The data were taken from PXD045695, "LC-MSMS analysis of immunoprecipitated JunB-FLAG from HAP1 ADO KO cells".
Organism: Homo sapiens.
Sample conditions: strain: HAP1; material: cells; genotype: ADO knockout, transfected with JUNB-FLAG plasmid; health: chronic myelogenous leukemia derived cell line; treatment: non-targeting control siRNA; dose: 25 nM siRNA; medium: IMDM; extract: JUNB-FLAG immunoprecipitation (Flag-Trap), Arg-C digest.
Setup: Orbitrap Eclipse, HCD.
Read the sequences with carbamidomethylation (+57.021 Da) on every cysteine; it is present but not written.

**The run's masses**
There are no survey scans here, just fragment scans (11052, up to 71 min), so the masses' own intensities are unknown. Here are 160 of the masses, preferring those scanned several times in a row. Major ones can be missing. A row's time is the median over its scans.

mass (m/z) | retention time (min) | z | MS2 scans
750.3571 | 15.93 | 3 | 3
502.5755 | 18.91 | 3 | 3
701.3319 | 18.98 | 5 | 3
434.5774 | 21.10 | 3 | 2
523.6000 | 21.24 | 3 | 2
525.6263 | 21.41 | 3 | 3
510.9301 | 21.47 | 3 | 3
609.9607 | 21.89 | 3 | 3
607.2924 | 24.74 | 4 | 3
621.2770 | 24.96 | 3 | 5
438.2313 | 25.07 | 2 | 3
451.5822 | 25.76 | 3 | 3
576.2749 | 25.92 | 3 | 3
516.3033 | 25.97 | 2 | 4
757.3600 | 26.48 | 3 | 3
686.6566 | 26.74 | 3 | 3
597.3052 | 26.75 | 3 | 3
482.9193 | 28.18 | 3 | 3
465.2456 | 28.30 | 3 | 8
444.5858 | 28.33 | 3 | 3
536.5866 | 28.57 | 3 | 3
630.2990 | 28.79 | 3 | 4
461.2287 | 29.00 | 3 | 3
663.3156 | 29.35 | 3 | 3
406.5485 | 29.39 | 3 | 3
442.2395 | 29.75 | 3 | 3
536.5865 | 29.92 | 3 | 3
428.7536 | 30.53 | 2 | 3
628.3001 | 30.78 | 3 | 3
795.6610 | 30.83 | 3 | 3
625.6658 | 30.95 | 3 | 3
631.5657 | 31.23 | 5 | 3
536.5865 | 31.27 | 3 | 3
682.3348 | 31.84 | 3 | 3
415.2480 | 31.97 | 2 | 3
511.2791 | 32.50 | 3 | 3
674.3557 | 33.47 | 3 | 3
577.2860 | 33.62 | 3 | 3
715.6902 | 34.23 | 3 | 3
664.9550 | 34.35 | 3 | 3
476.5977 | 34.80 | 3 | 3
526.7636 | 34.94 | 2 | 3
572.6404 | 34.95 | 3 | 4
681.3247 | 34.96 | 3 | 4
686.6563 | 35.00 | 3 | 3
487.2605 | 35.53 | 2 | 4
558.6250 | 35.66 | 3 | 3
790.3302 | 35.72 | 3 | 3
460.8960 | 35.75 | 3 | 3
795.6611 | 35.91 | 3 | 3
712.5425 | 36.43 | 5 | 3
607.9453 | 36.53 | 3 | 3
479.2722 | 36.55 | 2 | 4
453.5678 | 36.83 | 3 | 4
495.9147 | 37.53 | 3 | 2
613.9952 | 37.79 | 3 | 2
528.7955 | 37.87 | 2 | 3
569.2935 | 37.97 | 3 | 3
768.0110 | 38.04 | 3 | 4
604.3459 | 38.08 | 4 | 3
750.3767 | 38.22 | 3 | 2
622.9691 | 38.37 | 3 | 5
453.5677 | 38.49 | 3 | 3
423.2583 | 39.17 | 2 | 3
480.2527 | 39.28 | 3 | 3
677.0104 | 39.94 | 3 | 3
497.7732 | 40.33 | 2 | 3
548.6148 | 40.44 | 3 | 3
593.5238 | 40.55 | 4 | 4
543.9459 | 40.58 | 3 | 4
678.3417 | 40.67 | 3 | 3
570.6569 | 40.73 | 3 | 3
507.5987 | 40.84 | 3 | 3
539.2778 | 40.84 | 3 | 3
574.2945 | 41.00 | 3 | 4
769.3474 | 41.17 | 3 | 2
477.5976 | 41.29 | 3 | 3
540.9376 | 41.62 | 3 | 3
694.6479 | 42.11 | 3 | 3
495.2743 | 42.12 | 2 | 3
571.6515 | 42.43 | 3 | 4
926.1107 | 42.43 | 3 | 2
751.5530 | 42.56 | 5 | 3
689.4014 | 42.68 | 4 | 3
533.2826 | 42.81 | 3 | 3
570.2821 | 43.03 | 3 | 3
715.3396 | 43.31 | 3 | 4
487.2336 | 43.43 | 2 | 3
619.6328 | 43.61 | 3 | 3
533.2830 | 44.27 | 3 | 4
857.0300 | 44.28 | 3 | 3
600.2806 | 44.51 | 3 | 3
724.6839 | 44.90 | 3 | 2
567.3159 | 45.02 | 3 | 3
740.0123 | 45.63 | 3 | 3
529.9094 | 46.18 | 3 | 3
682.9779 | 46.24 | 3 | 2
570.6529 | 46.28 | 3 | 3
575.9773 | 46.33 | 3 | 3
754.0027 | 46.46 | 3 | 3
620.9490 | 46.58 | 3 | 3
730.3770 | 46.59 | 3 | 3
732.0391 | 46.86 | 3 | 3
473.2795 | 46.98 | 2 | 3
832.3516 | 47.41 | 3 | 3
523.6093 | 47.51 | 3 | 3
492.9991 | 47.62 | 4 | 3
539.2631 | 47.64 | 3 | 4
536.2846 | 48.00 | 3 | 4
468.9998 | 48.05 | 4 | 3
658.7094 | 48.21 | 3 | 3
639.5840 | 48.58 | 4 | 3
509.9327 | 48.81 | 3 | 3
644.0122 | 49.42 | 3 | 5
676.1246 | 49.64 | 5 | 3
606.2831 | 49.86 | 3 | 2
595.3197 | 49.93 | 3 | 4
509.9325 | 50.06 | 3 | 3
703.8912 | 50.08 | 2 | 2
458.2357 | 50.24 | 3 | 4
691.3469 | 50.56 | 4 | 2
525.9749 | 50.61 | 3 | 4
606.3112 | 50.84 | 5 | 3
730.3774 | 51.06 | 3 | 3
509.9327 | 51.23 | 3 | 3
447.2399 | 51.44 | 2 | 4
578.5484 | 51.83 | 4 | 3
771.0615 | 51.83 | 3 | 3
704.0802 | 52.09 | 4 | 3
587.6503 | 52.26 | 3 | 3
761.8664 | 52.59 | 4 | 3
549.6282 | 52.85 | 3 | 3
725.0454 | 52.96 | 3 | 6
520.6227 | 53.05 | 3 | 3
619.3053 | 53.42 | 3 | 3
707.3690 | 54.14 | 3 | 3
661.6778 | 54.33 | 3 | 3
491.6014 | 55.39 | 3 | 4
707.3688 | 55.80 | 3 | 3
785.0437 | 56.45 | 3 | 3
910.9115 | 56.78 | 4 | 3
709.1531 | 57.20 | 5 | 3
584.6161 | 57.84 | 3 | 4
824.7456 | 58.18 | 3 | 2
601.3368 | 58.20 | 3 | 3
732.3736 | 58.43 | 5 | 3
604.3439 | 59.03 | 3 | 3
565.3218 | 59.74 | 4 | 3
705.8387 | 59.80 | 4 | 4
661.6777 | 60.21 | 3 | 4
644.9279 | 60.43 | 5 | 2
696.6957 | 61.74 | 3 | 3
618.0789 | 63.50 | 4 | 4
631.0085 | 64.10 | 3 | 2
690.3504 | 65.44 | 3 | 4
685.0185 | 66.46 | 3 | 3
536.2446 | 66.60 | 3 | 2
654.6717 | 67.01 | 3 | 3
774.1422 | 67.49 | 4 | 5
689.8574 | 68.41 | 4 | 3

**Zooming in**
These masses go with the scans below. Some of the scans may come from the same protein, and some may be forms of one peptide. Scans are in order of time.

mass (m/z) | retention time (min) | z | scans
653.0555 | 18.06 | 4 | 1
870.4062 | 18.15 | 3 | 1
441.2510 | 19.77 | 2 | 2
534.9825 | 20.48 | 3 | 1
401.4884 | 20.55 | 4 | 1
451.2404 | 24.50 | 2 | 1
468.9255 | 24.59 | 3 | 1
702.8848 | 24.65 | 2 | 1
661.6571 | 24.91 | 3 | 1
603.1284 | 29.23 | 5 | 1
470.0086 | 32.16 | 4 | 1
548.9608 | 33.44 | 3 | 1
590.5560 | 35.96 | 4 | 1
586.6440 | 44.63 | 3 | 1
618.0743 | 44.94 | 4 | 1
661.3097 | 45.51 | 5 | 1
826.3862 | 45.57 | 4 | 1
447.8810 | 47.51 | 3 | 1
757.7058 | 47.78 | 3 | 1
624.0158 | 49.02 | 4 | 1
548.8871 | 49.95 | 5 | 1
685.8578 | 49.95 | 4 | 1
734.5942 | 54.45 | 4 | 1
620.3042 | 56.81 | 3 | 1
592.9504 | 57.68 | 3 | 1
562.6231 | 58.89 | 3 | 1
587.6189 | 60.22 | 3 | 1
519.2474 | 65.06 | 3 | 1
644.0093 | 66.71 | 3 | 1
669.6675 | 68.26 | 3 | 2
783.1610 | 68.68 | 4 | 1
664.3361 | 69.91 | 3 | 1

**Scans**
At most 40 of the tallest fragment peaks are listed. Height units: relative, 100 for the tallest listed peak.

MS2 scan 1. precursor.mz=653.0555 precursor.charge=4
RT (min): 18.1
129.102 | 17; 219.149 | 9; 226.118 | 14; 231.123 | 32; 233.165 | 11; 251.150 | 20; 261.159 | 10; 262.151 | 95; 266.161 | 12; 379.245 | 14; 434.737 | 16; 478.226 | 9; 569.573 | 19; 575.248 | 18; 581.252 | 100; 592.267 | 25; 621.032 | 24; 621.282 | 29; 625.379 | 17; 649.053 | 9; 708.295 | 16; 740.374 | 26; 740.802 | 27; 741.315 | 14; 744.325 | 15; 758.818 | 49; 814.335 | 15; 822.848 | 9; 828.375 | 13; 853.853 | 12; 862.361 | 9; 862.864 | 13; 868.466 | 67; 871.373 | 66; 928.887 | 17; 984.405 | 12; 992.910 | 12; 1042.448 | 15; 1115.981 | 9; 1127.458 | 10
Annotation: 262.15 is y2 +SR, 478.23 is y4 +TD, 592.27 is y5 +N, 1127.46 is y9, 708.30 is y11++ +CK, 758.82 is y12++ +T, 822.85 is y13++ +Q, 871.37 is y14++ +P, 581.25 is y14+++, 928.89 is y15++ +D, 992.91 is y16++ +Q, 1042.45 is y17++ +V, 1115.98 is y18++ +F, 744.33 is y18+++, 621.03 is y20++++ +HL, 266.16 is b2 +KH, 379.25 is b3 +L, 625.38 is b5 +FV, 868.47 is b7 +QD, 434.74 is b7++, 814.34 is y13-NH3++, 862.36 is y14-H2O++, 862.86 is y14-NH3++, 984.41 is y16-NH3++, 226.12 is PQ internal, 233.17 is LF-CO internal, 251.15 is HL internal, 261.16 is LF internal, 621.28 is y20++++ isotope
Putative peptide: KHLFVQDPQTCKCSCKNTDSR (high, 99%)
Protein: Vascular endothelial growth factor A, long form (VEGFA, P15692)

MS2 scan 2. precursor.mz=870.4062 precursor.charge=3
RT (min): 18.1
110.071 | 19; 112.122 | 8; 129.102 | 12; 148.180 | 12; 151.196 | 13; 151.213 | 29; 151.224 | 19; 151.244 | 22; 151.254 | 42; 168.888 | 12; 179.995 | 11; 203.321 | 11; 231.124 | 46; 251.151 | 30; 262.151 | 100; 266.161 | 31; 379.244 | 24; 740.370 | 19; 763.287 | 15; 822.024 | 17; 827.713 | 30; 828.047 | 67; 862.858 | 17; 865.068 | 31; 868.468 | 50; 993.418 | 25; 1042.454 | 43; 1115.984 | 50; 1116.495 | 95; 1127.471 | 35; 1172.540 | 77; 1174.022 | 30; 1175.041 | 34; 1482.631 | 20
The same neutral mass as scan 1, at another charge and at about the same time. Recurring here: scan 1's b2, b3, b7, y2, y9, y17++ and y18++.
Annotation: 262.15 is y2 +SR, 1127.47 is y9, 1042.45 is y17++, 1115.98 is y18++ +F, 1172.54 is y19++ +L, 827.71 is y20+++ +H, 266.16 is b2 +KH, 379.24 is b3 +L, 868.47 is b7, 862.86 is y14-NH3++, 251.15 is HL internal, 110.07 is Imm-H, 828.05 is y20+++ isotope, 1116.50 is y18++ isotope
Putative peptide: KHLFVQDPQTCKCSCKNTDSR (fairly high, 90%)
Protein: Vascular endothelial growth factor A, long form (VEGFA, P15692)

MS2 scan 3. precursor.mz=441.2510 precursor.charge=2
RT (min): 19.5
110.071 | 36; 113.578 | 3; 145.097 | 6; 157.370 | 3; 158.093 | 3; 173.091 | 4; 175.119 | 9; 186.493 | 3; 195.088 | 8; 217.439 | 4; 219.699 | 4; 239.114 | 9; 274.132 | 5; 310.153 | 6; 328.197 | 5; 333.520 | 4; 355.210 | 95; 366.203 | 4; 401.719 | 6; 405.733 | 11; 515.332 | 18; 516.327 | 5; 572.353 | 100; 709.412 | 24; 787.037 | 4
Annotation: 175.12 is y1 +R, 515.33 is y5, 572.35 is y6 +G, 709.41 is y7 +H, 355.21 is y7++, 405.73 is y8++ +T, 173.09 is b2 +AT, 310.15 is b3 +H, 158.09 is y1-NH3, 328.20 is y3-NH3, 145.10 is a2, 195.09 is HG internal, 239.11 is TH internal, 110.07 is Imm-H
Putative peptide: ATHGGLGLR (high, 99%)
Protein: Neuropilin-1 (NRP1, O14786)

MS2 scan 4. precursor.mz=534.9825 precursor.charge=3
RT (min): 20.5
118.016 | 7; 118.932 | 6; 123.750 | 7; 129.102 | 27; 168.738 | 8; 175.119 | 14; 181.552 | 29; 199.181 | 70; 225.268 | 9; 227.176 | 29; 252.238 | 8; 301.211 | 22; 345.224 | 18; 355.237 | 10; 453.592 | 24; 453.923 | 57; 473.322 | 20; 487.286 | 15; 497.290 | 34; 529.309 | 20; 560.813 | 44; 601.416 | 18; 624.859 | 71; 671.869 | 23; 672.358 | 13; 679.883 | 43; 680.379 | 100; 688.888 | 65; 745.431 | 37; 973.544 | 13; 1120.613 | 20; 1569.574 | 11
Annotation: 175.12 is y1 +R, 345.22 is y3 +GI, 473.32 is y4 +K, 601.42 is y5 +K, 301.21 is y5++, 973.54 is y8 +NEE, 1120.61 is y9 +F, 560.81 is y9++, 624.86 is y10++ +K, 688.89 is y11++ +Q, 745.43 is y12++ +L, 497.29 is y12+++, 227.18 is b2 +LL, 355.24 is b3 +Q, 679.88 is y11-H2O++, 680.38 is y11-NH3++, 199.18 is a2, 529.31 is p-NH3+++
Putative peptide: LLQKFNEEKKGIR (high, 99%)
Protein: Protein zwilch homolog (ZWILCH, Q9H900)

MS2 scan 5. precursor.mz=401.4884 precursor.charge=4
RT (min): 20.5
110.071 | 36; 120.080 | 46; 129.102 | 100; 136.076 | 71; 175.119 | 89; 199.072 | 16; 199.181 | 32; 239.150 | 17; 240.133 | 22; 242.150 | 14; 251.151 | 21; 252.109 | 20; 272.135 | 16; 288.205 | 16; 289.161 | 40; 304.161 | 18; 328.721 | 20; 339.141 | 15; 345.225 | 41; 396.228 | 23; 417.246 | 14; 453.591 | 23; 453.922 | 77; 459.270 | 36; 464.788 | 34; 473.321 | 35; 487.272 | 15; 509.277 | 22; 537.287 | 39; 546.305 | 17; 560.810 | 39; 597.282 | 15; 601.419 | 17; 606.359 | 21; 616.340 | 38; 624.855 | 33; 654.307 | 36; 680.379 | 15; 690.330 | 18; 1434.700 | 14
The same neutral mass as scan 4, at another charge and at about the same time. Recurring here: scan 4's y1, y3, y4, y5, y9++ and y10++.
Annotation: 175.12 is y1 +R, 288.21 is y2 +I, 345.23 is y3 +G, 473.32 is y4 +K, 601.42 is y5 +K, 487.27 is y8++ +NEE, 560.81 is y9++ +F, 624.86 is y10++ +K, 616.34 is y10-NH3++, 680.38 is y11-NH3++, 199.18 is a2, 120.08 is Imm-F
Putative peptide: LLQKFNEEKKGIR (high, 99%)
Protein: Protein zwilch homolog (ZWILCH, Q9H900)

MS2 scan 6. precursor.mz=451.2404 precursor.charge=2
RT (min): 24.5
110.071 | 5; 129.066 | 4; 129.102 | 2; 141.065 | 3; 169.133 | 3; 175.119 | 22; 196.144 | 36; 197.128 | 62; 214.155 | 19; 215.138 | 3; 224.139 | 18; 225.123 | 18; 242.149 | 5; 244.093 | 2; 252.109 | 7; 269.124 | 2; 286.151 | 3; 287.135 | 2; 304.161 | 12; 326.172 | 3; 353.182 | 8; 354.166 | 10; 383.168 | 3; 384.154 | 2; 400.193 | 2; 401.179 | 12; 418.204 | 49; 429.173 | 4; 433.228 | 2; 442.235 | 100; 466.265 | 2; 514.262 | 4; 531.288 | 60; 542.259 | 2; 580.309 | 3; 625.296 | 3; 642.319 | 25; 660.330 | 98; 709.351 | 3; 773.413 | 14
Annotation: 175.12 is y1 +R, 304.16 is y2 +E, 418.20 is y3 +N, 531.29 is y4 +L, 660.33 is y5 +E, 773.41 is y6 +L, 242.15 is b2 +QL, 286.15 is y2-H2O, 287.14 is y2-NH3, 400.19 is y3-H2O, 401.18 is y3-NH3, 514.26 is y4-NH3, 642.32 is y5-H2O, 224.14 is b2-H2O, 225.12 is b2-NH3, 353.18 is b3-H2O, 354.17 is b3-NH3, 466.27 is b4-H2O, 580.31 is b5-H2O, 709.35 is b6-H2O, 214.16 is a2, 442.24 is p-H2O++, 244.09 is NE internal
Putative peptide: QLELNER (high, 99%)
Protein: Vascular endothelial growth factor A, long form (VEGFA, P15692)

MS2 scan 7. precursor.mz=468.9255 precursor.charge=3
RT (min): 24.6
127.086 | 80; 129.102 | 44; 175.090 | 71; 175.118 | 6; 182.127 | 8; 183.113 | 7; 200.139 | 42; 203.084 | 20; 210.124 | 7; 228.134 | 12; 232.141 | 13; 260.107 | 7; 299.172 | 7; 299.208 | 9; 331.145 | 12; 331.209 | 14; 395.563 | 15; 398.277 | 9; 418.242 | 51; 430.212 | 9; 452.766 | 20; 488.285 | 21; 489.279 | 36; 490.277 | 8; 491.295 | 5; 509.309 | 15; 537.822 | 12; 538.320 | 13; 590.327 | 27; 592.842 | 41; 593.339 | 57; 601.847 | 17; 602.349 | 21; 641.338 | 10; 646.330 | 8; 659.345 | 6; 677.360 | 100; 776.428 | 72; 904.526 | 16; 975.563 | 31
Annotation: 175.12 is y1 +R, 232.14 is y2 +G, 331.21 is y3 +V, 418.24 is y4 +S, 489.28 is y5 +A, 590.33 is y6 +T, 677.36 is y7 +S, 776.43 is y8 +V, 904.53 is y9 +K, 452.77 is y9++, 975.56 is y10 +A, 488.29 is y10++, 537.82 is y11++ +V, 601.85 is y12++ +Q, 203.08 is b2 +AM, 331.15 is b3 +Q, 430.21 is b4 +V, 659.35 is y7-H2O, 592.84 is y12-H2O++, 593.34 is y12-NH3++, 175.09 is a2, 200.14 is AK internal, 228.13 is QV internal, 260.11 is MQ internal, 299.17 is QVA internal, 299.21 is VAK internal, 398.28 is VAKV internal, 538.32 is y11++ isotope, 602.35 is y12++ isotope
Putative peptide: AMQVAKVSTASVGR (high, 99%)
Protein: Ribosome biogenesis regulatory protein homolog (RRS1, Q15050)

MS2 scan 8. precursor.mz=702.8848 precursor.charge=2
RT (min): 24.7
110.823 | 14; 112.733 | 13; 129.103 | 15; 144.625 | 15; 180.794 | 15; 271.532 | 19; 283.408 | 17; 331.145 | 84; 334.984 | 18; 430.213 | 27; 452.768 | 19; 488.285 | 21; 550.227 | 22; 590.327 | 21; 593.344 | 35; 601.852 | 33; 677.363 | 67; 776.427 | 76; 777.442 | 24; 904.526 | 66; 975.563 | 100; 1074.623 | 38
The same neutral mass as scan 7, in a different charge state and at about the same time. Shared peaks include that scan's y6, y7, y8, y9, y9++, y10, y10++ and y12++.
Annotation: 590.33 is y6, 677.36 is y7 +S, 776.43 is y8 +V, 904.53 is y9 +K, 452.77 is y9++, 975.56 is y10 +A, 488.29 is y10++, 1074.62 is y11 +V, 601.85 is y12++ +Q, 331.15 is b3 +AMQ, 430.21 is b4 +V, 593.34 is y12-NH3++
Putative peptide: AMQVAKVSTASVGR (high, 99%)
Protein: Ribosome biogenesis regulatory protein homolog (RRS1, Q15050)

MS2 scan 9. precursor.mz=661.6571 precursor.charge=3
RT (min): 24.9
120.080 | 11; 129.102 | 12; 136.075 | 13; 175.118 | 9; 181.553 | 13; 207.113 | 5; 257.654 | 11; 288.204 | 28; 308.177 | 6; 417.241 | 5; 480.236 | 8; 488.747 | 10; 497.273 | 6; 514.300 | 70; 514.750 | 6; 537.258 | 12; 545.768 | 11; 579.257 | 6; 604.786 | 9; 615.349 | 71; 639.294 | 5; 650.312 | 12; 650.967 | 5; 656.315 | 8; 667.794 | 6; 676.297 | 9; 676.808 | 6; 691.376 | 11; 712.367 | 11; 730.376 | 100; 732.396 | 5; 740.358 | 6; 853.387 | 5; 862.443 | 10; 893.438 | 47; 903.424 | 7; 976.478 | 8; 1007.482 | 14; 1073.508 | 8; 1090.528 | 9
Annotation: 175.12 is y1 +R, 288.20 is y2 +L, 514.30 is y4 +PE, 257.65 is y4++, 615.35 is y5 +T, 308.18 is y5++, 730.38 is y6 +D, 893.44 is y7 +Y, 1007.48 is y8 +N, 691.38 is b6, 862.44 is b8 +GN, 976.48 is b9 +N, 488.75 is b9++, 1090.53 is b10 +N, 545.77 is b10++, 497.27 is y4-NH3, 712.37 is y6-H2O, 480.24 is b9-NH3++, 1073.51 is b10-NH3, 537.26 is b10-NH3++, 676.30 is b12-NH3++, 120.08 is Imm-F, 136.08 is Imm-Y
Putative peptide: KAKSFEGNNNYDTPELR (high, 99%)
Protein: Neuropilin-1 (NRP1, O14786)

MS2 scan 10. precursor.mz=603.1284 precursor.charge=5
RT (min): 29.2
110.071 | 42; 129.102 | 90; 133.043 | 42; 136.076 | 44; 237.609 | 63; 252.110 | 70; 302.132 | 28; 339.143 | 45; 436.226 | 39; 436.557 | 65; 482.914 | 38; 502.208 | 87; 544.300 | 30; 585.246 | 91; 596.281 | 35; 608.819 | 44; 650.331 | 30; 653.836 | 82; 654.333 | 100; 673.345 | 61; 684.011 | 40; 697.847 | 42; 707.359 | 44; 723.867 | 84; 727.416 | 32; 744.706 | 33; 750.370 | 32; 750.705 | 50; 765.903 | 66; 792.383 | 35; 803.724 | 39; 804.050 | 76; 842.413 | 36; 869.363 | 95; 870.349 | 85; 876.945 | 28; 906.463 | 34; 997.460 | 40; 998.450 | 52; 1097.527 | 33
Annotation: 544.30 is y10++, 608.82 is y11++ +E, 673.35 is y12++ +E, 723.87 is y13++ +T, 482.91 is y13+++
Putative peptide: NKIINGIVQKQDTITEESEKQGTKPGR (low, 60%)
Protein: Pre-mRNA cleavage complex 2 protein Pcf11 (PCF11, O94913), if the peptide is right

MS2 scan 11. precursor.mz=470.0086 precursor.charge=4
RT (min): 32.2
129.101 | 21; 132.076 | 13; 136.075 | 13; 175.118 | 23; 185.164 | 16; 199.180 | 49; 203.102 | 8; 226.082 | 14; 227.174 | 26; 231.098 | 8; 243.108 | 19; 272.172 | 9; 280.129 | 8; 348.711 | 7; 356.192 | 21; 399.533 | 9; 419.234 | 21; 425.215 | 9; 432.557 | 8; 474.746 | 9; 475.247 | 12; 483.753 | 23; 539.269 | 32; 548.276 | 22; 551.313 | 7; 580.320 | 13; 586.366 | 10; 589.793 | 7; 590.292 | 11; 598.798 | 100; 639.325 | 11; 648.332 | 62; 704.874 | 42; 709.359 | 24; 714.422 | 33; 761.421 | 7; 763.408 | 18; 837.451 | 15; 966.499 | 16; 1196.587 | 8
Annotation: 175.12 is y1 +R, 580.32 is y4 +NYK, 709.36 is y5 +E, 837.45 is y6 +K, 419.23 is y6++, 966.50 is y7 +E, 483.75 is y7++, 548.28 is y8++ +E, 1196.59 is y9 +T, 598.80 is y9++, 399.53 is y9+++, 648.33 is y10++ +V, 432.56 is y10+++, 704.87 is y11++ +L, 761.42 is y12++ +L, 243.11 is b2 +NQ, 356.19 is b3 +L, 474.75 is y7-H2O++, 539.27 is y8-H2O++, 589.79 is y9-H2O++, 639.33 is y10-H2O++, 226.08 is b2-NH3, 199.18 is LL-CO internal, 203.10 is TE-CO internal, 227.17 is LL internal, 231.10 is TE internal, 136.08 is Imm-Y
Putative peptide: NQLLLVTEEKENYKR (high, 99%)
Protein: MORC family CW-type zinc finger protein 3 (MORC3, Q14149)

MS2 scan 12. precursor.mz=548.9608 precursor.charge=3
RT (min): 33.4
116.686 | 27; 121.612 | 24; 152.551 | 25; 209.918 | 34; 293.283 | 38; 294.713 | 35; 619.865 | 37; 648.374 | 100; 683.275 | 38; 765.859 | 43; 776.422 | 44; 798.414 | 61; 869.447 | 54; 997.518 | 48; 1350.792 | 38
Annotation: 648.37 is y6, 776.42 is y7 +Q, 798.41 is b7, 869.45 is b8 +A, 997.52 is b9 +Q
Putative peptide: AAQRELEAQVSSLSR (low, 60%)
Protein: Serine/threonine-protein kinase MRCK gamma (CDC42BPG, Q6DT37), if the peptide is right

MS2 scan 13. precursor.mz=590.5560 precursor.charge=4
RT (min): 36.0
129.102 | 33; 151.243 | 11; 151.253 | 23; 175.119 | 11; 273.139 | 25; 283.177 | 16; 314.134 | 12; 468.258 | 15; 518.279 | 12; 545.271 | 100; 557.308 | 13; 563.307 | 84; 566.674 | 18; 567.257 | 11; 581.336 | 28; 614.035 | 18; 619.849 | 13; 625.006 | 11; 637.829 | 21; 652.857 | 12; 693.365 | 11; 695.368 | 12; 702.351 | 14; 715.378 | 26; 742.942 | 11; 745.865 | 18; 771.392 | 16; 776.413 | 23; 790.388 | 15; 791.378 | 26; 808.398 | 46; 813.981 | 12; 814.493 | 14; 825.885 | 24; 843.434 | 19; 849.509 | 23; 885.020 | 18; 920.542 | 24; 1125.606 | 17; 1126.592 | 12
Annotation: 175.12 is y1 +R, 545.27 is y5, 273.14 is y5++, 715.38 is y7 +GL, 843.43 is y8 +Q, 1125.61 is y11 +PGK, 563.31 is y11++, 619.85 is y12++ +L, 776.41 is y15++ +PSE, 693.37 is b6, 808.40 is b7 +D, 790.39 is b7-H2O, 791.38 is b7-NH3, 283.18 is PGK internal, 314.13 is PSE internal, 468.26 is PGKQG internal
Putative peptide: QLHNSLDPSELPGKQGLPESGR (fairly high, 90%)
Protein: Leucine zipper protein 1 (LUZP1, Q86V48)

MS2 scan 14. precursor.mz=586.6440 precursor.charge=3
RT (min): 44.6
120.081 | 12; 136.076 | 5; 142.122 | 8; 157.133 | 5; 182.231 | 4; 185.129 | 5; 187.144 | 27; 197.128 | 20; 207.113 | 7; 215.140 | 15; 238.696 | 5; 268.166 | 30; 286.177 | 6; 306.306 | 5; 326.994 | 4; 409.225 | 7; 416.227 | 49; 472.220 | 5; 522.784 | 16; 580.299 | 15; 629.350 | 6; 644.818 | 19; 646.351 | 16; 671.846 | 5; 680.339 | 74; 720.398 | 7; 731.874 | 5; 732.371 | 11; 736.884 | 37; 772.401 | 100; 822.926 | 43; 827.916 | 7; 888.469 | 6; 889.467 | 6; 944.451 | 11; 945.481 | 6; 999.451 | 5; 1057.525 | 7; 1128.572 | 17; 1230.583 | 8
Annotation: 416.23 is y4, 888.47 is y8, 522.78 is y9++ +R, 580.30 is y10++ +D, 644.82 is y11++ +E, 680.34 is y12++ +A, 736.88 is y13++ +L, 772.40 is y14++ +A, 822.93 is y15++ +T, 215.14 is b2 +LT, 286.18 is b3 +A, 197.13 is b2-H2O, 268.17 is b3-H2O, 187.14 is a2, 157.13 is AL-CO internal, 185.13 is AL internal, 472.22 is AEDR internal, 120.08 is Imm-F, 889.47 is y8 isotope
Putative peptide: LTALAEDRPLFDGPSR (high, 99%)
Protein: Pre-mRNA cleavage complex 2 protein Pcf11 (PCF11, O94913)

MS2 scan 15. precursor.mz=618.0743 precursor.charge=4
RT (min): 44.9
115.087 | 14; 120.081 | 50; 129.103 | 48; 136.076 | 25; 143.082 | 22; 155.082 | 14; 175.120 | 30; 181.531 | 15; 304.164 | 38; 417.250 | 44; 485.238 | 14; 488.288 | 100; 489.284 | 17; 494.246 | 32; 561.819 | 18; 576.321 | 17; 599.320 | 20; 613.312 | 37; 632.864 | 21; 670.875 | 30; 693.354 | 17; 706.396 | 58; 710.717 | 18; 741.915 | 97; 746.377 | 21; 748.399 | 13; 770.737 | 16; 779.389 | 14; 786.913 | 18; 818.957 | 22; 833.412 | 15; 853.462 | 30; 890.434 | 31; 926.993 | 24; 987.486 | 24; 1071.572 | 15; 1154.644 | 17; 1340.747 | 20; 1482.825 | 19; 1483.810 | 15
Annotation: 175.12 is y1 +R, 304.16 is y2 +E, 417.25 is y3 +I, 488.29 is y4 +A, 746.38 is y6 +EE, 833.41 is y7 +S, 890.43 is y8 +G, 987.49 is y9 +P, 494.25 is y9++, 143.08 is b2 +AA, 576.32 is b11++, 632.86 is b12++ +L, 706.40 is b13++ +F, 1482.83 is b14 +A, 741.92 is b14++, 818.96 is b16++ +PG, 926.99 is b18++ +SE, 599.32 is y5-H2O, 485.24 is b6-H2O, 853.46 is b17-H2O++, 115.09 is a2, 155.08 is PG internal, 120.08 is Imm-F
Putative peptide: AASVSSLHERILFAPGSEEAIER (high, 99%)
Protein: Kinesin-like protein KIF1A (KIF1A, Q12756)

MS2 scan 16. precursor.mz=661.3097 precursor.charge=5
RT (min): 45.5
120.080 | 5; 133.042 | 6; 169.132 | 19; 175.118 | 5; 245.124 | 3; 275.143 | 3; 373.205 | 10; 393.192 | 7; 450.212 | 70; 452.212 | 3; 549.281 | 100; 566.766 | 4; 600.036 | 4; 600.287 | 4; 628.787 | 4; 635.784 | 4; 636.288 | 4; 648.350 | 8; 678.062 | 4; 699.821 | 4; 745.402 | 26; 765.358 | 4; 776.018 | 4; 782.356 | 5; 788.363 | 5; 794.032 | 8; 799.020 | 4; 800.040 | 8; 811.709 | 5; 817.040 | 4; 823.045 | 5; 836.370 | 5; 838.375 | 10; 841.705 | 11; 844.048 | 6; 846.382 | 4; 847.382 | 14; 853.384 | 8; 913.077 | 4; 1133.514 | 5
Annotation: 175.12 is y1 +R, 393.19 is y3 +MS, 450.21 is y4 +G, 549.28 is y5 +V, 275.14 is y5++, 648.35 is y6 +V, 745.40 is y7 +P, 373.21 is y7++, 844.05 is y21+++, 846.38 is b15++, 800.04 is b21+++, 853.38 is b22+++ +C, 1133.51 is b11-NH3, 566.77 is b11-H2O++, 699.82 is b13-NH3++, 245.12 is a3, 120.08 is Imm-F, 133.04 is Imm-C(cam)
Putative peptide: QSGTAKISFDDQHFEKFQSESCPVVGMSR (fairly high, 90%)
Protein: Kinesin-like protein KIF1A (KIF1A, Q12756)

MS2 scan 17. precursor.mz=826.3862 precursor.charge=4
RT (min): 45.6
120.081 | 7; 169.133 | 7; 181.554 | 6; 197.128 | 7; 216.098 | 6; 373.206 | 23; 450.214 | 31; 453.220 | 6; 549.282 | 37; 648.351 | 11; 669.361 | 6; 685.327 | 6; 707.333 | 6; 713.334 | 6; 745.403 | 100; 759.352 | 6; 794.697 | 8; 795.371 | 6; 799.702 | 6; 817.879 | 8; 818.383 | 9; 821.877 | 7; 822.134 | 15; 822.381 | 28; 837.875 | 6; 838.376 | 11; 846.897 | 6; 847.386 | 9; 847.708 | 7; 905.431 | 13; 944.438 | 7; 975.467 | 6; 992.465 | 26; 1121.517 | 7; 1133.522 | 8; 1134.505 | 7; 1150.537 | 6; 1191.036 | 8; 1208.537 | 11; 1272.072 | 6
Same neutral mass as scan 16, at another charge and at about the same time. Recurring here: that scan's y4, y5, y6, y7 and y7++.
Annotation: 450.21 is y4, 549.28 is y5 +V, 648.35 is y6 +V, 745.40 is y7 +P, 373.21 is y7++, 905.43 is y8 +C, 453.22 is y8++, 992.47 is y9 +S, 1121.52 is y10 +E, 1208.54 is y11 +S, 944.44 is y16++, 1134.51 is y19++ +DQH, 216.10 is b2 +QS, 1150.54 is b11, 669.36 is b7-NH3, 1133.52 is b11-NH3, 837.88 is b15-NH3++, 1191.04 is b21-NH3++, 821.88 is p-H2O++++, 822.13 is p-NH3++++, 169.13 is PV-CO internal, 197.13 is PV internal, 120.08 is Imm-F, 822.38 is p-NH3++++ isotope, 838.38 is b15-NH3++ isotope
Putative peptide: QSGTAKISFDDQHFEKFQSESCPVVGMSR (fairly high, 90%)
Protein: Kinesin-like protein KIF1A (KIF1A, Q12756)

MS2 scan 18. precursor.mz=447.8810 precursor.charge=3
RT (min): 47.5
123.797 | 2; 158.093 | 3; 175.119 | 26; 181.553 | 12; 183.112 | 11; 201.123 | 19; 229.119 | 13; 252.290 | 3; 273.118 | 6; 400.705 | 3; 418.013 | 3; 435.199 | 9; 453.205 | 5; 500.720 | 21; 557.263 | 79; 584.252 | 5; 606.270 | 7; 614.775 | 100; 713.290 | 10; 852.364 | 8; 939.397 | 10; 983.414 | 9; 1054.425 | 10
Annotation: 175.12 is y1 +R, 453.21 is y3 +YD, 584.25 is y4 +M, 713.29 is y5 +E, 435.20 is y6++ +R, 500.72 is y7++ +M, 557.26 is y8++ +L, 614.78 is y9++ +D, 229.12 is b2 +LD, 158.09 is y1-NH3, 273.12 is y2-NH3, 852.36 is y6-NH3, 983.41 is y7-NH3, 201.12 is a2
Putative peptide: LDLMREMYDR (high, 99%)
Protein: Kinesin-like protein KIF1A (KIF1A, Q12756) (or a close relative)

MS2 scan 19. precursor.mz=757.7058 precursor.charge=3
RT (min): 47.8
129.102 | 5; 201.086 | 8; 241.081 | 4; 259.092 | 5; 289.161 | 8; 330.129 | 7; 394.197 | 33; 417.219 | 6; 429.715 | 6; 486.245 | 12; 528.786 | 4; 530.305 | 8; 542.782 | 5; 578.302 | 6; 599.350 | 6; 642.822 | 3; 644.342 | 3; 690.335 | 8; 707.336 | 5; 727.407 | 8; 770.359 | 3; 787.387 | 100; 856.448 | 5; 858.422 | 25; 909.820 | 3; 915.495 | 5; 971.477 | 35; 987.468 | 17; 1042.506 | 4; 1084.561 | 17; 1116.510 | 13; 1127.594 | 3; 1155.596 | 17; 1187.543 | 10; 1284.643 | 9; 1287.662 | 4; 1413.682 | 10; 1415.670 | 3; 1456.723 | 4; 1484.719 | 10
Annotation: 289.16 is y3 +GGR, 417.22 is y4 +Q, 530.31 is y5 +L, 690.34 is y6 +C, 787.39 is y7 +P, 394.20 is y7++, 858.42 is y8 +A, 429.72 is y8++, 987.47 is y9 +E, 1116.51 is y10 +E, 1187.54 is y11 +A, 599.35 is b5, 727.41 is b6 +Q, 856.45 is b7 +E, 971.48 is b8 +D, 486.25 is b8++, 1084.56 is b9 +L, 542.78 is b9++, 1155.60 is b10 +A, 578.30 is b10++, 1284.64 is b11 +E, 642.82 is b11++, 1413.68 is b12 +E, 1484.72 is b13 +A, 770.36 is y7-NH3, 1456.72 is a13, 201.09 is AE internal, 241.08 is EE-H2O internal, 259.09 is EE internal, 330.13 is AEE internal
Putative peptide: IRESIQEDLAEEAPCLQGGR (high, 99%)
Protein: Phosphatidylinositol 3,4,5-trisphosphate 5-phosphatase 2 (INPPL1, O15357)

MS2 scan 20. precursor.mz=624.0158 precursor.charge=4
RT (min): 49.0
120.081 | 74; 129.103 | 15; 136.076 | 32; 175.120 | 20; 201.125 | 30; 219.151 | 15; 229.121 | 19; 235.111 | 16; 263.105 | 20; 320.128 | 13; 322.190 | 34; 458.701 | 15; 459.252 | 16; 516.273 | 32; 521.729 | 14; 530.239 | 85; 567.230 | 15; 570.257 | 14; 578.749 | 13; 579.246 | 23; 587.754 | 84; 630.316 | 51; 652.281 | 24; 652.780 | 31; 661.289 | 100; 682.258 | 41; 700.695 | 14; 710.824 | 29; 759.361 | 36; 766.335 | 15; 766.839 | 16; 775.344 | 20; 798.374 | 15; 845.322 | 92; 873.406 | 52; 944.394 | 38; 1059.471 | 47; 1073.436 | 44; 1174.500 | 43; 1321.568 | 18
Annotation: 175.12 is y1 +R, 322.19 is y2 +F, 459.25 is y3 +H, 516.27 is y4 +G, 630.32 is y5 +N, 759.36 is y6 +E, 873.41 is y7 +N, 1059.47 is y9 +GE, 530.24 is y9++, 1174.50 is y10 +D, 587.75 is y10++, 1321.57 is y11 +F, 661.29 is y11++, 710.82 is y12++ +V, 775.34 is y13++ +E, 567.23 is b4, 682.26 is b5 +D, 845.32 is b6 +Y, 944.39 is b7 +V, 1073.44 is b8 +E, 521.73 is y9-NH3++, 578.75 is y10-H2O++, 579.25 is y10-NH3++, 652.28 is y11-H2O++, 652.78 is y11-NH3++, 766.34 is y13-H2O++, 201.13 is VE-CO internal, 229.12 is VE internal, 235.11 is FD-CO internal, 263.11 is FD internal, 320.13 is FDG internal, 120.08 is Imm-F, 136.08 is Imm-Y, 766.84 is y13-H2O++ isotope
Putative peptide: DCKYDYVEVFDGENENGHFR (high, 99%)
Protein: Neuropilin-1 (NRP1, O14786)

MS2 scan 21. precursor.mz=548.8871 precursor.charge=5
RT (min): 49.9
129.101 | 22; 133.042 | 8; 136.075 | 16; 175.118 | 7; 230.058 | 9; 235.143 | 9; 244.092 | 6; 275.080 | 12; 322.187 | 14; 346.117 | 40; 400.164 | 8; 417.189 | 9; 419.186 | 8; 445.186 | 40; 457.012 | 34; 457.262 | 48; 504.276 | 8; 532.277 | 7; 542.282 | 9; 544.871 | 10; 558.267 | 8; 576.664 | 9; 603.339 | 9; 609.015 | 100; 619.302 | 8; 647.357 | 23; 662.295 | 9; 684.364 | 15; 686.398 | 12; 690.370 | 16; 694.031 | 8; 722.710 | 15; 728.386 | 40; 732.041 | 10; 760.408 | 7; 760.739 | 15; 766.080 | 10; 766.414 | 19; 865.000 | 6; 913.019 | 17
Annotation: 175.12 is y1 +R, 504.28 is y4 +EVT, 619.30 is y5 +D, 686.40 is y11++, 576.66 is y14+++ +NNK, 913.02 is y15++ +P, 609.02 is y15+++, 647.36 is y16+++ +D, 690.37 is y17+++ +E, 728.39 is y18+++ +N, 766.08 is y19+++ +I, 275.08 is b2 +CN, 346.12 is b3 +A, 445.19 is b4 +V, 558.27 is b5 +I, 133.04 is a1, 417.19 is a4, 244.09 is NE internal, 766.41 is y19+++ isotope
Putative peptide: CNAVINEDPNNKLIRELKDEVTR (high, 99%)
Protein: Kinesin-like protein KIF1A (KIF1A, Q12756)

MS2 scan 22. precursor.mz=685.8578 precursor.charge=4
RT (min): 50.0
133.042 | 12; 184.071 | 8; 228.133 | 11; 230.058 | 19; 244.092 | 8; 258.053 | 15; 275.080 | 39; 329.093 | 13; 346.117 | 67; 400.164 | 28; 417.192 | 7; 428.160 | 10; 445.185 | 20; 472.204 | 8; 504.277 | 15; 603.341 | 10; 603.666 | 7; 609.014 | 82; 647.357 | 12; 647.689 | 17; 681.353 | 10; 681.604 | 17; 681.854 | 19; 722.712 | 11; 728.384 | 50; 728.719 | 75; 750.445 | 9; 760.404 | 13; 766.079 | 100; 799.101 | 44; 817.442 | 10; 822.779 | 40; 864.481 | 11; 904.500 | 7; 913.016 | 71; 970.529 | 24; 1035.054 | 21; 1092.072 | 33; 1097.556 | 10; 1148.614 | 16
The same neutral mass as scan 21, at another charge and at about the same time. Shared peaks include that scan's b3, b4, y4, y15++, y15+++, y16+++, y18+++ and y19+++.
Annotation: 504.28 is y4, 750.45 is y12++, 913.02 is y15++ +PNN, 609.01 is y15+++, 970.53 is y16++ +D, 647.36 is y16+++, 1035.05 is y17++ +E, 1092.07 is y18++ +N, 728.38 is y18+++, 1148.61 is y19++ +I, 766.08 is y19+++, 799.10 is y20+++ +V, 822.78 is y21+++ +A, 275.08 is b2 +CN, 346.12 is b3 +A, 445.19 is b4 +V, 904.50 is y15-NH3++, 258.05 is b2-NH3, 329.09 is b3-NH3, 428.16 is b4-NH3, 133.04 is a1, 417.19 is a4, 681.35 is p-H2O++++, 681.60 is p-NH3++++, 228.13 is IN internal, 244.09 is NE internal, 472.20 is INED internal, 647.69 is y16+++ isotope, 681.85 is p-NH3++++ isotope, 728.72 is y18+++ isotope
Putative peptide: CNAVINEDPNNKLIRELKDEVTR (fairly high, 90%)
Protein: Kinesin-like protein KIF1A (KIF1A, Q12756)

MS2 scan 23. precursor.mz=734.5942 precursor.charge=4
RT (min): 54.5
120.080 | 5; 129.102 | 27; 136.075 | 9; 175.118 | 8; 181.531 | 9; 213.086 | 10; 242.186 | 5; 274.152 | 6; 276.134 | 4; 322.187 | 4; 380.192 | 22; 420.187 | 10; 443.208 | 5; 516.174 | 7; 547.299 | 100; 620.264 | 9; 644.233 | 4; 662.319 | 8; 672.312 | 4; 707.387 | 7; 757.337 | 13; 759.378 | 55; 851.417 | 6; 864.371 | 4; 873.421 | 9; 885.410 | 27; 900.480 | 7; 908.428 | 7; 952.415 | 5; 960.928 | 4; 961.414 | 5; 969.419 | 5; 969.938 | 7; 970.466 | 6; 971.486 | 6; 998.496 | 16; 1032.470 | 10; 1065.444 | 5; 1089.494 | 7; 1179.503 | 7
Annotation: 175.12 is y1 +R, 322.19 is y2 +F, 547.30 is y4 +PQ, 274.15 is y4++, 662.32 is y5 +D, 759.38 is y6 +P, 380.19 is y6++, 873.42 is y7 +N, 242.19 is b2 +KL, 885.41 is b8, 443.21 is b8++, 998.50 is b9 +L, 851.42 is b14++, 960.93 is y15-NH3++, 213.09 is PD internal, 276.13 is QF internal, 516.17 is PDGMD internal, 644.23 is PDGMDQ internal, 864.37 is PEKWYC internal, 120.08 is Imm-F, 136.08 is Imm-Y
Putative peptide: KLPDGMDQLPEKWYCSNNPDPQFR (fairly high, 90%)
Protein: MORC family CW-type zinc finger protein 3 (MORC3, Q14149)

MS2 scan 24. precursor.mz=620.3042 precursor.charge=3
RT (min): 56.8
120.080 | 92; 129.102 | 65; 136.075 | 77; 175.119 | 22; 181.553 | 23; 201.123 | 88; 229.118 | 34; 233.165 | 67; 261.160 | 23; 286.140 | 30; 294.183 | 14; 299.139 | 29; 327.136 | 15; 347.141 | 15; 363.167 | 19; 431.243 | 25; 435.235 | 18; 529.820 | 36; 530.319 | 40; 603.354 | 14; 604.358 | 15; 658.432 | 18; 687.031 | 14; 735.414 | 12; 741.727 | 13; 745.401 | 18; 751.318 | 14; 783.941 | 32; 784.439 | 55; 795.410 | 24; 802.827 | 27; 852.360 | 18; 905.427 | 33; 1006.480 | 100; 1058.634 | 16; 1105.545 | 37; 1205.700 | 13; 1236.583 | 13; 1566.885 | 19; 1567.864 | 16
Annotation: 294.18 is y2 +FK, 431.24 is y3 +H, 745.40 is y6 +SQV, 905.43 is y7 +C, 1006.48 is y8 +T, 1105.55 is y9 +V, 1236.58 is y10 +M, 261.16 is b2 +IF, 129.10 is y1-H2O, 233.17 is a2, 347.14 is TNM internal, 363.17 is FTN internal, 120.08 is Imm-F
Putative peptide: IFFTNMVTCSQVHFK (high, 99%)
Protein: Protein zwilch homolog (ZWILCH, Q9H900)

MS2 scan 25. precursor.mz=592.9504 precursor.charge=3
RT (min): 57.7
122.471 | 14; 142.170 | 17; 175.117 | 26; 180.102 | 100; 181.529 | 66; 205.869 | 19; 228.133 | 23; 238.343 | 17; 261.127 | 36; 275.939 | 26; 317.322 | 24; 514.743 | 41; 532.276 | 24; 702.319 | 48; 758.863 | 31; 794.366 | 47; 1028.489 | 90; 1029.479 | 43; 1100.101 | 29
Annotation: 175.12 is y1 +R, 532.28 is y4 +LED, 794.37 is y6 +FD, 1028.49 is y8 +PH, 514.74 is y8++, 702.32 is y11++ +NFN, 758.86 is y12++ +I, 261.13 is b2 +IM[Oxidation], 228.13 is IN internal
Putative peptide: IM[Oxidation]INFNPHFDLEDR (fairly high, 90%)
Protein: Neuropilin-1 (NRP1, O14786)

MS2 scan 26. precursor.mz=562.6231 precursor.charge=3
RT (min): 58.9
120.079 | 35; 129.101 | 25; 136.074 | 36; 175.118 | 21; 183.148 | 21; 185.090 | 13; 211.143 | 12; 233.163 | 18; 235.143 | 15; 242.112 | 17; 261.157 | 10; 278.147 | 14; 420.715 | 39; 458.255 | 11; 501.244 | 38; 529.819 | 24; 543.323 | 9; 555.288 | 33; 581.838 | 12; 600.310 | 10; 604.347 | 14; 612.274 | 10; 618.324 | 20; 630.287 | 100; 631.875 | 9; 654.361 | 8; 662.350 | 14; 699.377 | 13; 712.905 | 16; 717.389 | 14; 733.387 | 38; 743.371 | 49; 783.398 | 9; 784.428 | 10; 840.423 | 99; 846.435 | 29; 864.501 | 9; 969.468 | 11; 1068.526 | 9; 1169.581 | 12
Annotation: 175.12 is y1 +R, 501.24 is y3 +YY, 630.29 is y4 +E, 743.37 is y5 +L, 840.42 is y6 +P, 420.72 is y6++, 969.47 is y7 +E, 1068.53 is y8 +V, 1169.58 is y9 +T, 185.09 is b2 +[Acetyl]-AA, 242.11 is b3 +G, 618.32 is b6 +FKT, 717.39 is b7 +V, 846.44 is b8 +E, 612.27 is y4-H2O, 600.31 is b6-H2O, 699.38 is b7-H2O, 183.15 is PL-CO internal, 211.14 is PL internal, 120.08 is Imm-F, 136.07 is Imm-Y
Putative peptide: [Acetyl]-AAGFKTVEPLEYYR (high, 99%)
Protein: Exosome complex component RRP43 (EXOSC8, Q96B26)

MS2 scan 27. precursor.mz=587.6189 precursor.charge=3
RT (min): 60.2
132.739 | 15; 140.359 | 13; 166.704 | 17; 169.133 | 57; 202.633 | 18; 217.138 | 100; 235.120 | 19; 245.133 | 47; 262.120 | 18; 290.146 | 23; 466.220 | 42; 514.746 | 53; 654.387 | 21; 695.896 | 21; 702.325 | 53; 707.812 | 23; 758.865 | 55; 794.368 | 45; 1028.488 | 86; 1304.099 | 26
Compared with scan 25, this peptide measures about 15.99 Da lighter. Shared peaks include that scan's y6, y8, y8++, y11++ and y12++. Moved by the same mass: scan 25's b2 to 245.13.
Annotation: 290.15 is y2 +DR, 794.37 is y6, 466.22 is y7++ +H, 1028.49 is y8 +P, 514.75 is y8++, 702.33 is y11++ +NFN, 758.87 is y12++ +I, 245.13 is b2 +IM, 217.14 is a2, 235.12 is PH internal, 262.12 is NF internal
Putative peptide: IMINFNPHFDLEDR (fairly high, 90%)
Protein: Neuropilin-1 (NRP1, O14786)

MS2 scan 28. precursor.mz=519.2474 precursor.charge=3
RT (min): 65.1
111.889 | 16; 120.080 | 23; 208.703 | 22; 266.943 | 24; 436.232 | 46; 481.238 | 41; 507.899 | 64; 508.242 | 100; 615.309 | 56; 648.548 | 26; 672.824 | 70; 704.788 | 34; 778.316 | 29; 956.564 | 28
Annotation: 436.23 is y4, 615.31 is y10++, 672.82 is y11++ +D, 120.08 is Imm-F
Putative peptide: NPDDVFREFFGGR (fairly high, 90%)
Protein: DnaJ homolog subfamily B member 6 (DNAJB6, O75190)

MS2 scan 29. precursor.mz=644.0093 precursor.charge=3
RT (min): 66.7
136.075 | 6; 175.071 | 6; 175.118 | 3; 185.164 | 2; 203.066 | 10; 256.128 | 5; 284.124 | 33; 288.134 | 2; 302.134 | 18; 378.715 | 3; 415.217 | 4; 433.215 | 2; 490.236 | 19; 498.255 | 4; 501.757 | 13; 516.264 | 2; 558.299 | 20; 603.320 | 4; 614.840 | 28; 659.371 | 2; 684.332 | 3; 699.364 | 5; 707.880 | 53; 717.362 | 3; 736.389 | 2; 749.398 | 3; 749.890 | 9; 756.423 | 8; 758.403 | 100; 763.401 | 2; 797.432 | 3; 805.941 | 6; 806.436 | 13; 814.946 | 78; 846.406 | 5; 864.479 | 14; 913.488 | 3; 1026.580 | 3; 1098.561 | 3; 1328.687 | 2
Annotation: 175.12 is y1 +R, 433.22 is y4 +GNS, 490.24 is y5 +G, 603.32 is y6 +L, 717.36 is y7 +N, 846.41 is y8 +E, 501.76 is y9++ +R, 558.30 is y10++ +L, 614.84 is y11++ +L, 707.88 is y12++ +W, 758.40 is y13++ +T, 814.95 is y14++ +L, 864.48 is y15++ +V, 203.07 is b2 +DS, 302.13 is b3 +V, 415.22 is b4 +L, 516.26 is b5 +T, 749.40 is b13++, 1098.56 is y10-NH3, 749.89 is y13-NH3++, 805.94 is y14-H2O++, 806.44 is y14-NH3++, 284.12 is b3-H2O, 498.26 is b5-H2O, 684.33 is b6-H2O, 175.07 is a2, 288.13 is TW internal
Putative peptide: DSVLTWLLRENLGGNSR (high, 99%)
Protein: Kinesin-like protein KIF1A (KIF1A, Q12756) (or a close relative)

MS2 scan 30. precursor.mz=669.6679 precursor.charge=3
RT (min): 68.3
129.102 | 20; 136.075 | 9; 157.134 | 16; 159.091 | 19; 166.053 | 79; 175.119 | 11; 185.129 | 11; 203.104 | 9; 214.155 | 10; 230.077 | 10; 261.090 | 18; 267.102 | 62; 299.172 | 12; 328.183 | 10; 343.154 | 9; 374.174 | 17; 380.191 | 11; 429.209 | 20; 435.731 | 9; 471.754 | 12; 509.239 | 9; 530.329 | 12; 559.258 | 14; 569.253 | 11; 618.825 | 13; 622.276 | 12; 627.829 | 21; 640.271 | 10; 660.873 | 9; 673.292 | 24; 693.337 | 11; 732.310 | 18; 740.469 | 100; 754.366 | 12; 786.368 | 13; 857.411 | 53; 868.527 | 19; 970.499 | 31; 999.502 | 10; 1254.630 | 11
Annotation: 166.05 is y1 +M[Oxidation], 267.10 is y2 +T, 380.19 is y3 +L, 640.27 is y5 +ME, 185.13 is b2 +AL, 857.41 is b8, 429.21 is b8++, 970.50 is b9 +I, 1254.63 is b12 +VNA, 627.83 is b12++, 203.10 is y2-CH4SO, 618.83 is b12-H2O++, 157.13 is a2, 230.08 is ND internal, 261.09 is ME internal, 299.17 is NAI internal, 374.17 is IME internal
Putative peptide: ALKNNSNDIVNAIMELTM[Oxidation] (fairly high, 90%)
Protein: Nascent polypeptide-associated complex subunit alpha (NACA, Q13765)

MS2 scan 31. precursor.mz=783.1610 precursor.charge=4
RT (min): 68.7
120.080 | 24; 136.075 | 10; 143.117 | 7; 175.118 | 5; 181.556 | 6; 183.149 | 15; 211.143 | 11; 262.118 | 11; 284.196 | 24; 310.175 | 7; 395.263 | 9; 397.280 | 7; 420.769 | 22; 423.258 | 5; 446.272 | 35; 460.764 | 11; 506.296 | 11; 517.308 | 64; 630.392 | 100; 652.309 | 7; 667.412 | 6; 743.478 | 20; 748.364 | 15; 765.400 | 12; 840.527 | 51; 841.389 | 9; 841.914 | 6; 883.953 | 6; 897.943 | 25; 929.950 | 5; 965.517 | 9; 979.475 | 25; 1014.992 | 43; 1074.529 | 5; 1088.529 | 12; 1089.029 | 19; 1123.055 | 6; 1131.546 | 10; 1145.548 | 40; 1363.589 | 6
Annotation: 175.12 is y1 +R, 446.27 is y4 +GTI, 517.31 is y5 +A, 630.39 is y6 +L, 743.48 is y7 +L, 840.53 is y8 +P, 420.77 is y8++, 284.20 is b3 +GIL, 397.28 is b4 +L, 667.41 is b7 +QAA, 748.36 is b14++, 897.94 is b16++ +WL, 979.48 is b17++ +Y, 1014.99 is b18++ +A, 1088.53 is b19++ +F, 1145.55 is b20++ +N, 143.12 is a2, 183.15 is PL-CO internal, 211.14 is PL internal, 262.12 is FN internal, 395.26 is PLLA internal, 120.08 is Imm-F, 136.08 is Imm-Y, 1089.03 is b19++ isotope
Putative peptide: GILLQAASDKDMHDWLYAFNPLLAGTIR (high, 99%)
Protein: Kinesin-like protein KIF1A (KIF1A, Q12756)

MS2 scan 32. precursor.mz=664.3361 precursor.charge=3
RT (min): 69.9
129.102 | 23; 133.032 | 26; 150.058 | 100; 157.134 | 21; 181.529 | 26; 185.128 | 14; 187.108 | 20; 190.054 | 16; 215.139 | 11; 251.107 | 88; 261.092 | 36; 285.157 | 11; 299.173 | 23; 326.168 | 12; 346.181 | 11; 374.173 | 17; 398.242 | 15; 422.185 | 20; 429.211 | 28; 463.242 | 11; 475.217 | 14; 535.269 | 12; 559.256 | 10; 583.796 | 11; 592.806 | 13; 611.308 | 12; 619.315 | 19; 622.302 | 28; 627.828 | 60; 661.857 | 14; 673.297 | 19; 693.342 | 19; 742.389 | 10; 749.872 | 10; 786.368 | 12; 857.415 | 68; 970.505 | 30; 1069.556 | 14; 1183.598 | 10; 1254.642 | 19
Compared with scan 30, the neutral mass is about 16.00 Da lighter. Recurring here: scan 30's b2, b8, b8++, b9, b12 and b12++. Moved by the same mass: scan 30's y1 to 150.06, y2 to 251.11.
Annotation: 150.06 is y1 +M, 251.11 is y2 +T, 185.13 is b2 +AL, 742.39 is b7, 857.42 is b8 +D, 429.21 is b8++, 970.51 is b9 +I, 1069.56 is b10 +V, 1183.60 is b11 +N, 1254.64 is b12 +A, 627.83 is b12++, 346.18 is y3-H2O, 475.22 is y4-H2O, 611.31 is b6-NH3, 583.80 is b11-NH3++, 619.32 is b12-NH3++, 157.13 is a2, 215.14 is LT internal, 261.09 is ME internal, 285.16 is VNA internal, 299.17 is NAI internal, 374.17 is IME internal, 398.24 is IVNA internal
Putative peptide: ALKNNSNDIVNAIMELTM (high, 99%)
Protein: Nascent polypeptide-associated complex subunit alpha (NACA, Q13765)

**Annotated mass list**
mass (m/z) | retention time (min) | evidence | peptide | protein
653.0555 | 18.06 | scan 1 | KHLFVQDPQTCKCSCKNTDSR | VEGFA
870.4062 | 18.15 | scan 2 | KHLFVQDPQTCKCSCKNTDSR | VEGFA
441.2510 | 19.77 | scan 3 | ATHGGLGLR | NRP1
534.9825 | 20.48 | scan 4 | LLQKFNEEKKGIR | ZWILCH
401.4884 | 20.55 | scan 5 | LLQKFNEEKKGIR | ZWILCH
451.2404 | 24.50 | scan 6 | QLELNER | VEGFA
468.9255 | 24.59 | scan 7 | AMQVAKVSTASVGR | RRS1
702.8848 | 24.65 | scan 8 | AMQVAKVSTASVGR | RRS1
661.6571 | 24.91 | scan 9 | KAKSFEGNNNYDTPELR | NRP1
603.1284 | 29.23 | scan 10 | NKIINGIVQKQDTITEESEKQGTKPGR (uncertain) | PCF11, if the peptide is right
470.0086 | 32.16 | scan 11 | NQLLLVTEEKENYKR | MORC3
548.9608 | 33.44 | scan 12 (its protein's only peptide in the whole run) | AAQRELEAQVSSLSR (uncertain) | CDC42BPG, if the peptide is right (rests on one peptide)
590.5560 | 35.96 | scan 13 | QLHNSLDPSELPGKQGLPESGR | LUZP1
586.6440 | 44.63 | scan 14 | LTALAEDRPLFDGPSR | PCF11
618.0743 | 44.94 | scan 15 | AASVSSLHERILFAPGSEEAIER | KIF1A
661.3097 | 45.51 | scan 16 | QSGTAKISFDDQHFEKFQSESCPVVGMSR | KIF1A
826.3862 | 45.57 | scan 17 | QSGTAKISFDDQHFEKFQSESCPVVGMSR | KIF1A
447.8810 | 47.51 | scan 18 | LDLMREMYDR | KIF1A (or a close relative)
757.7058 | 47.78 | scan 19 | IRESIQEDLAEEAPCLQGGR | INPPL1
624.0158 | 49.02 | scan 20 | DCKYDYVEVFDGENENGHFR | NRP1
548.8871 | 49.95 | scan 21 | CNAVINEDPNNKLIRELKDEVTR | KIF1A
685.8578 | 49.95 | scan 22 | CNAVINEDPNNKLIRELKDEVTR | KIF1A
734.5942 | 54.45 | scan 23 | KLPDGMDQLPEKWYCSNNPDPQFR | MORC3
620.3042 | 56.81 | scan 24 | IFFTNMVTCSQVHFK | ZWILCH
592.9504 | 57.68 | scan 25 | IM[Oxidation]INFNPHFDLEDR | NRP1
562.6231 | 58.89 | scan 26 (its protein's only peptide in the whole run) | [Acetyl]-AAGFKTVEPLEYYR | EXOSC8 (rests on one peptide)
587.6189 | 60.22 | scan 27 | IMINFNPHFDLEDR | NRP1
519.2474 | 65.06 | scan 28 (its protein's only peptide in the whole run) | NPDDVFREFFGGR | DNAJB6 (rests on one peptide)
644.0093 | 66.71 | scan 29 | DSVLTWLLRENLGGNSR | KIF1A (or a close relative)
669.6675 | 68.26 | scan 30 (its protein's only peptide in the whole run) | ALKNNSNDIVNAIMELTM[Oxidation] | NACA (rests on one peptide)
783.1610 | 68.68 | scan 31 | GILLQAASDKDMHDWLYAFNPLLAGTIR | KIF1A
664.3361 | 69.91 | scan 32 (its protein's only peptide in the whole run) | ALKNNSNDIVNAIMELTM | NACA (rests on one peptide)

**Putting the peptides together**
- Scans 1, 2 and 6: 2 peptides of Vascular endothelial growth factor A, long form (VEGFA, P15692). These scans cover residues 355-375 and 380-386 of its 395 residues.
- Scans 3, 9, 20, 25 and 27: 4 peptides of Neuropilin-1 (NRP1, O14786). These scans cover residues 67-100, 536-552 and 569-577 of its 923 residues.
- Scans 4, 5 and 24: 2 peptides of Protein zwilch homolog (ZWILCH, Q9H900). These scans cover residues 16-28 and 577-591 of its 591 residues.
- Scans 11 and 23: 2 peptides of MORC family CW-type zinc finger protein 3 (MORC3, Q14149). These scans cover residues 421-444 and 701-715 of its 939 residues.
- Scans 15, 16, 17, 18, 21, 22, 29 and 31: 6 peptides of Kinesin-like protein KIF1A (KIF1A, Q12756). These scans cover residues 308-324, 356-378, 414-436, 809-818, 905-933 and 1650-1677 of its 1690 residues. 2 of the peptides could also come from a close relative.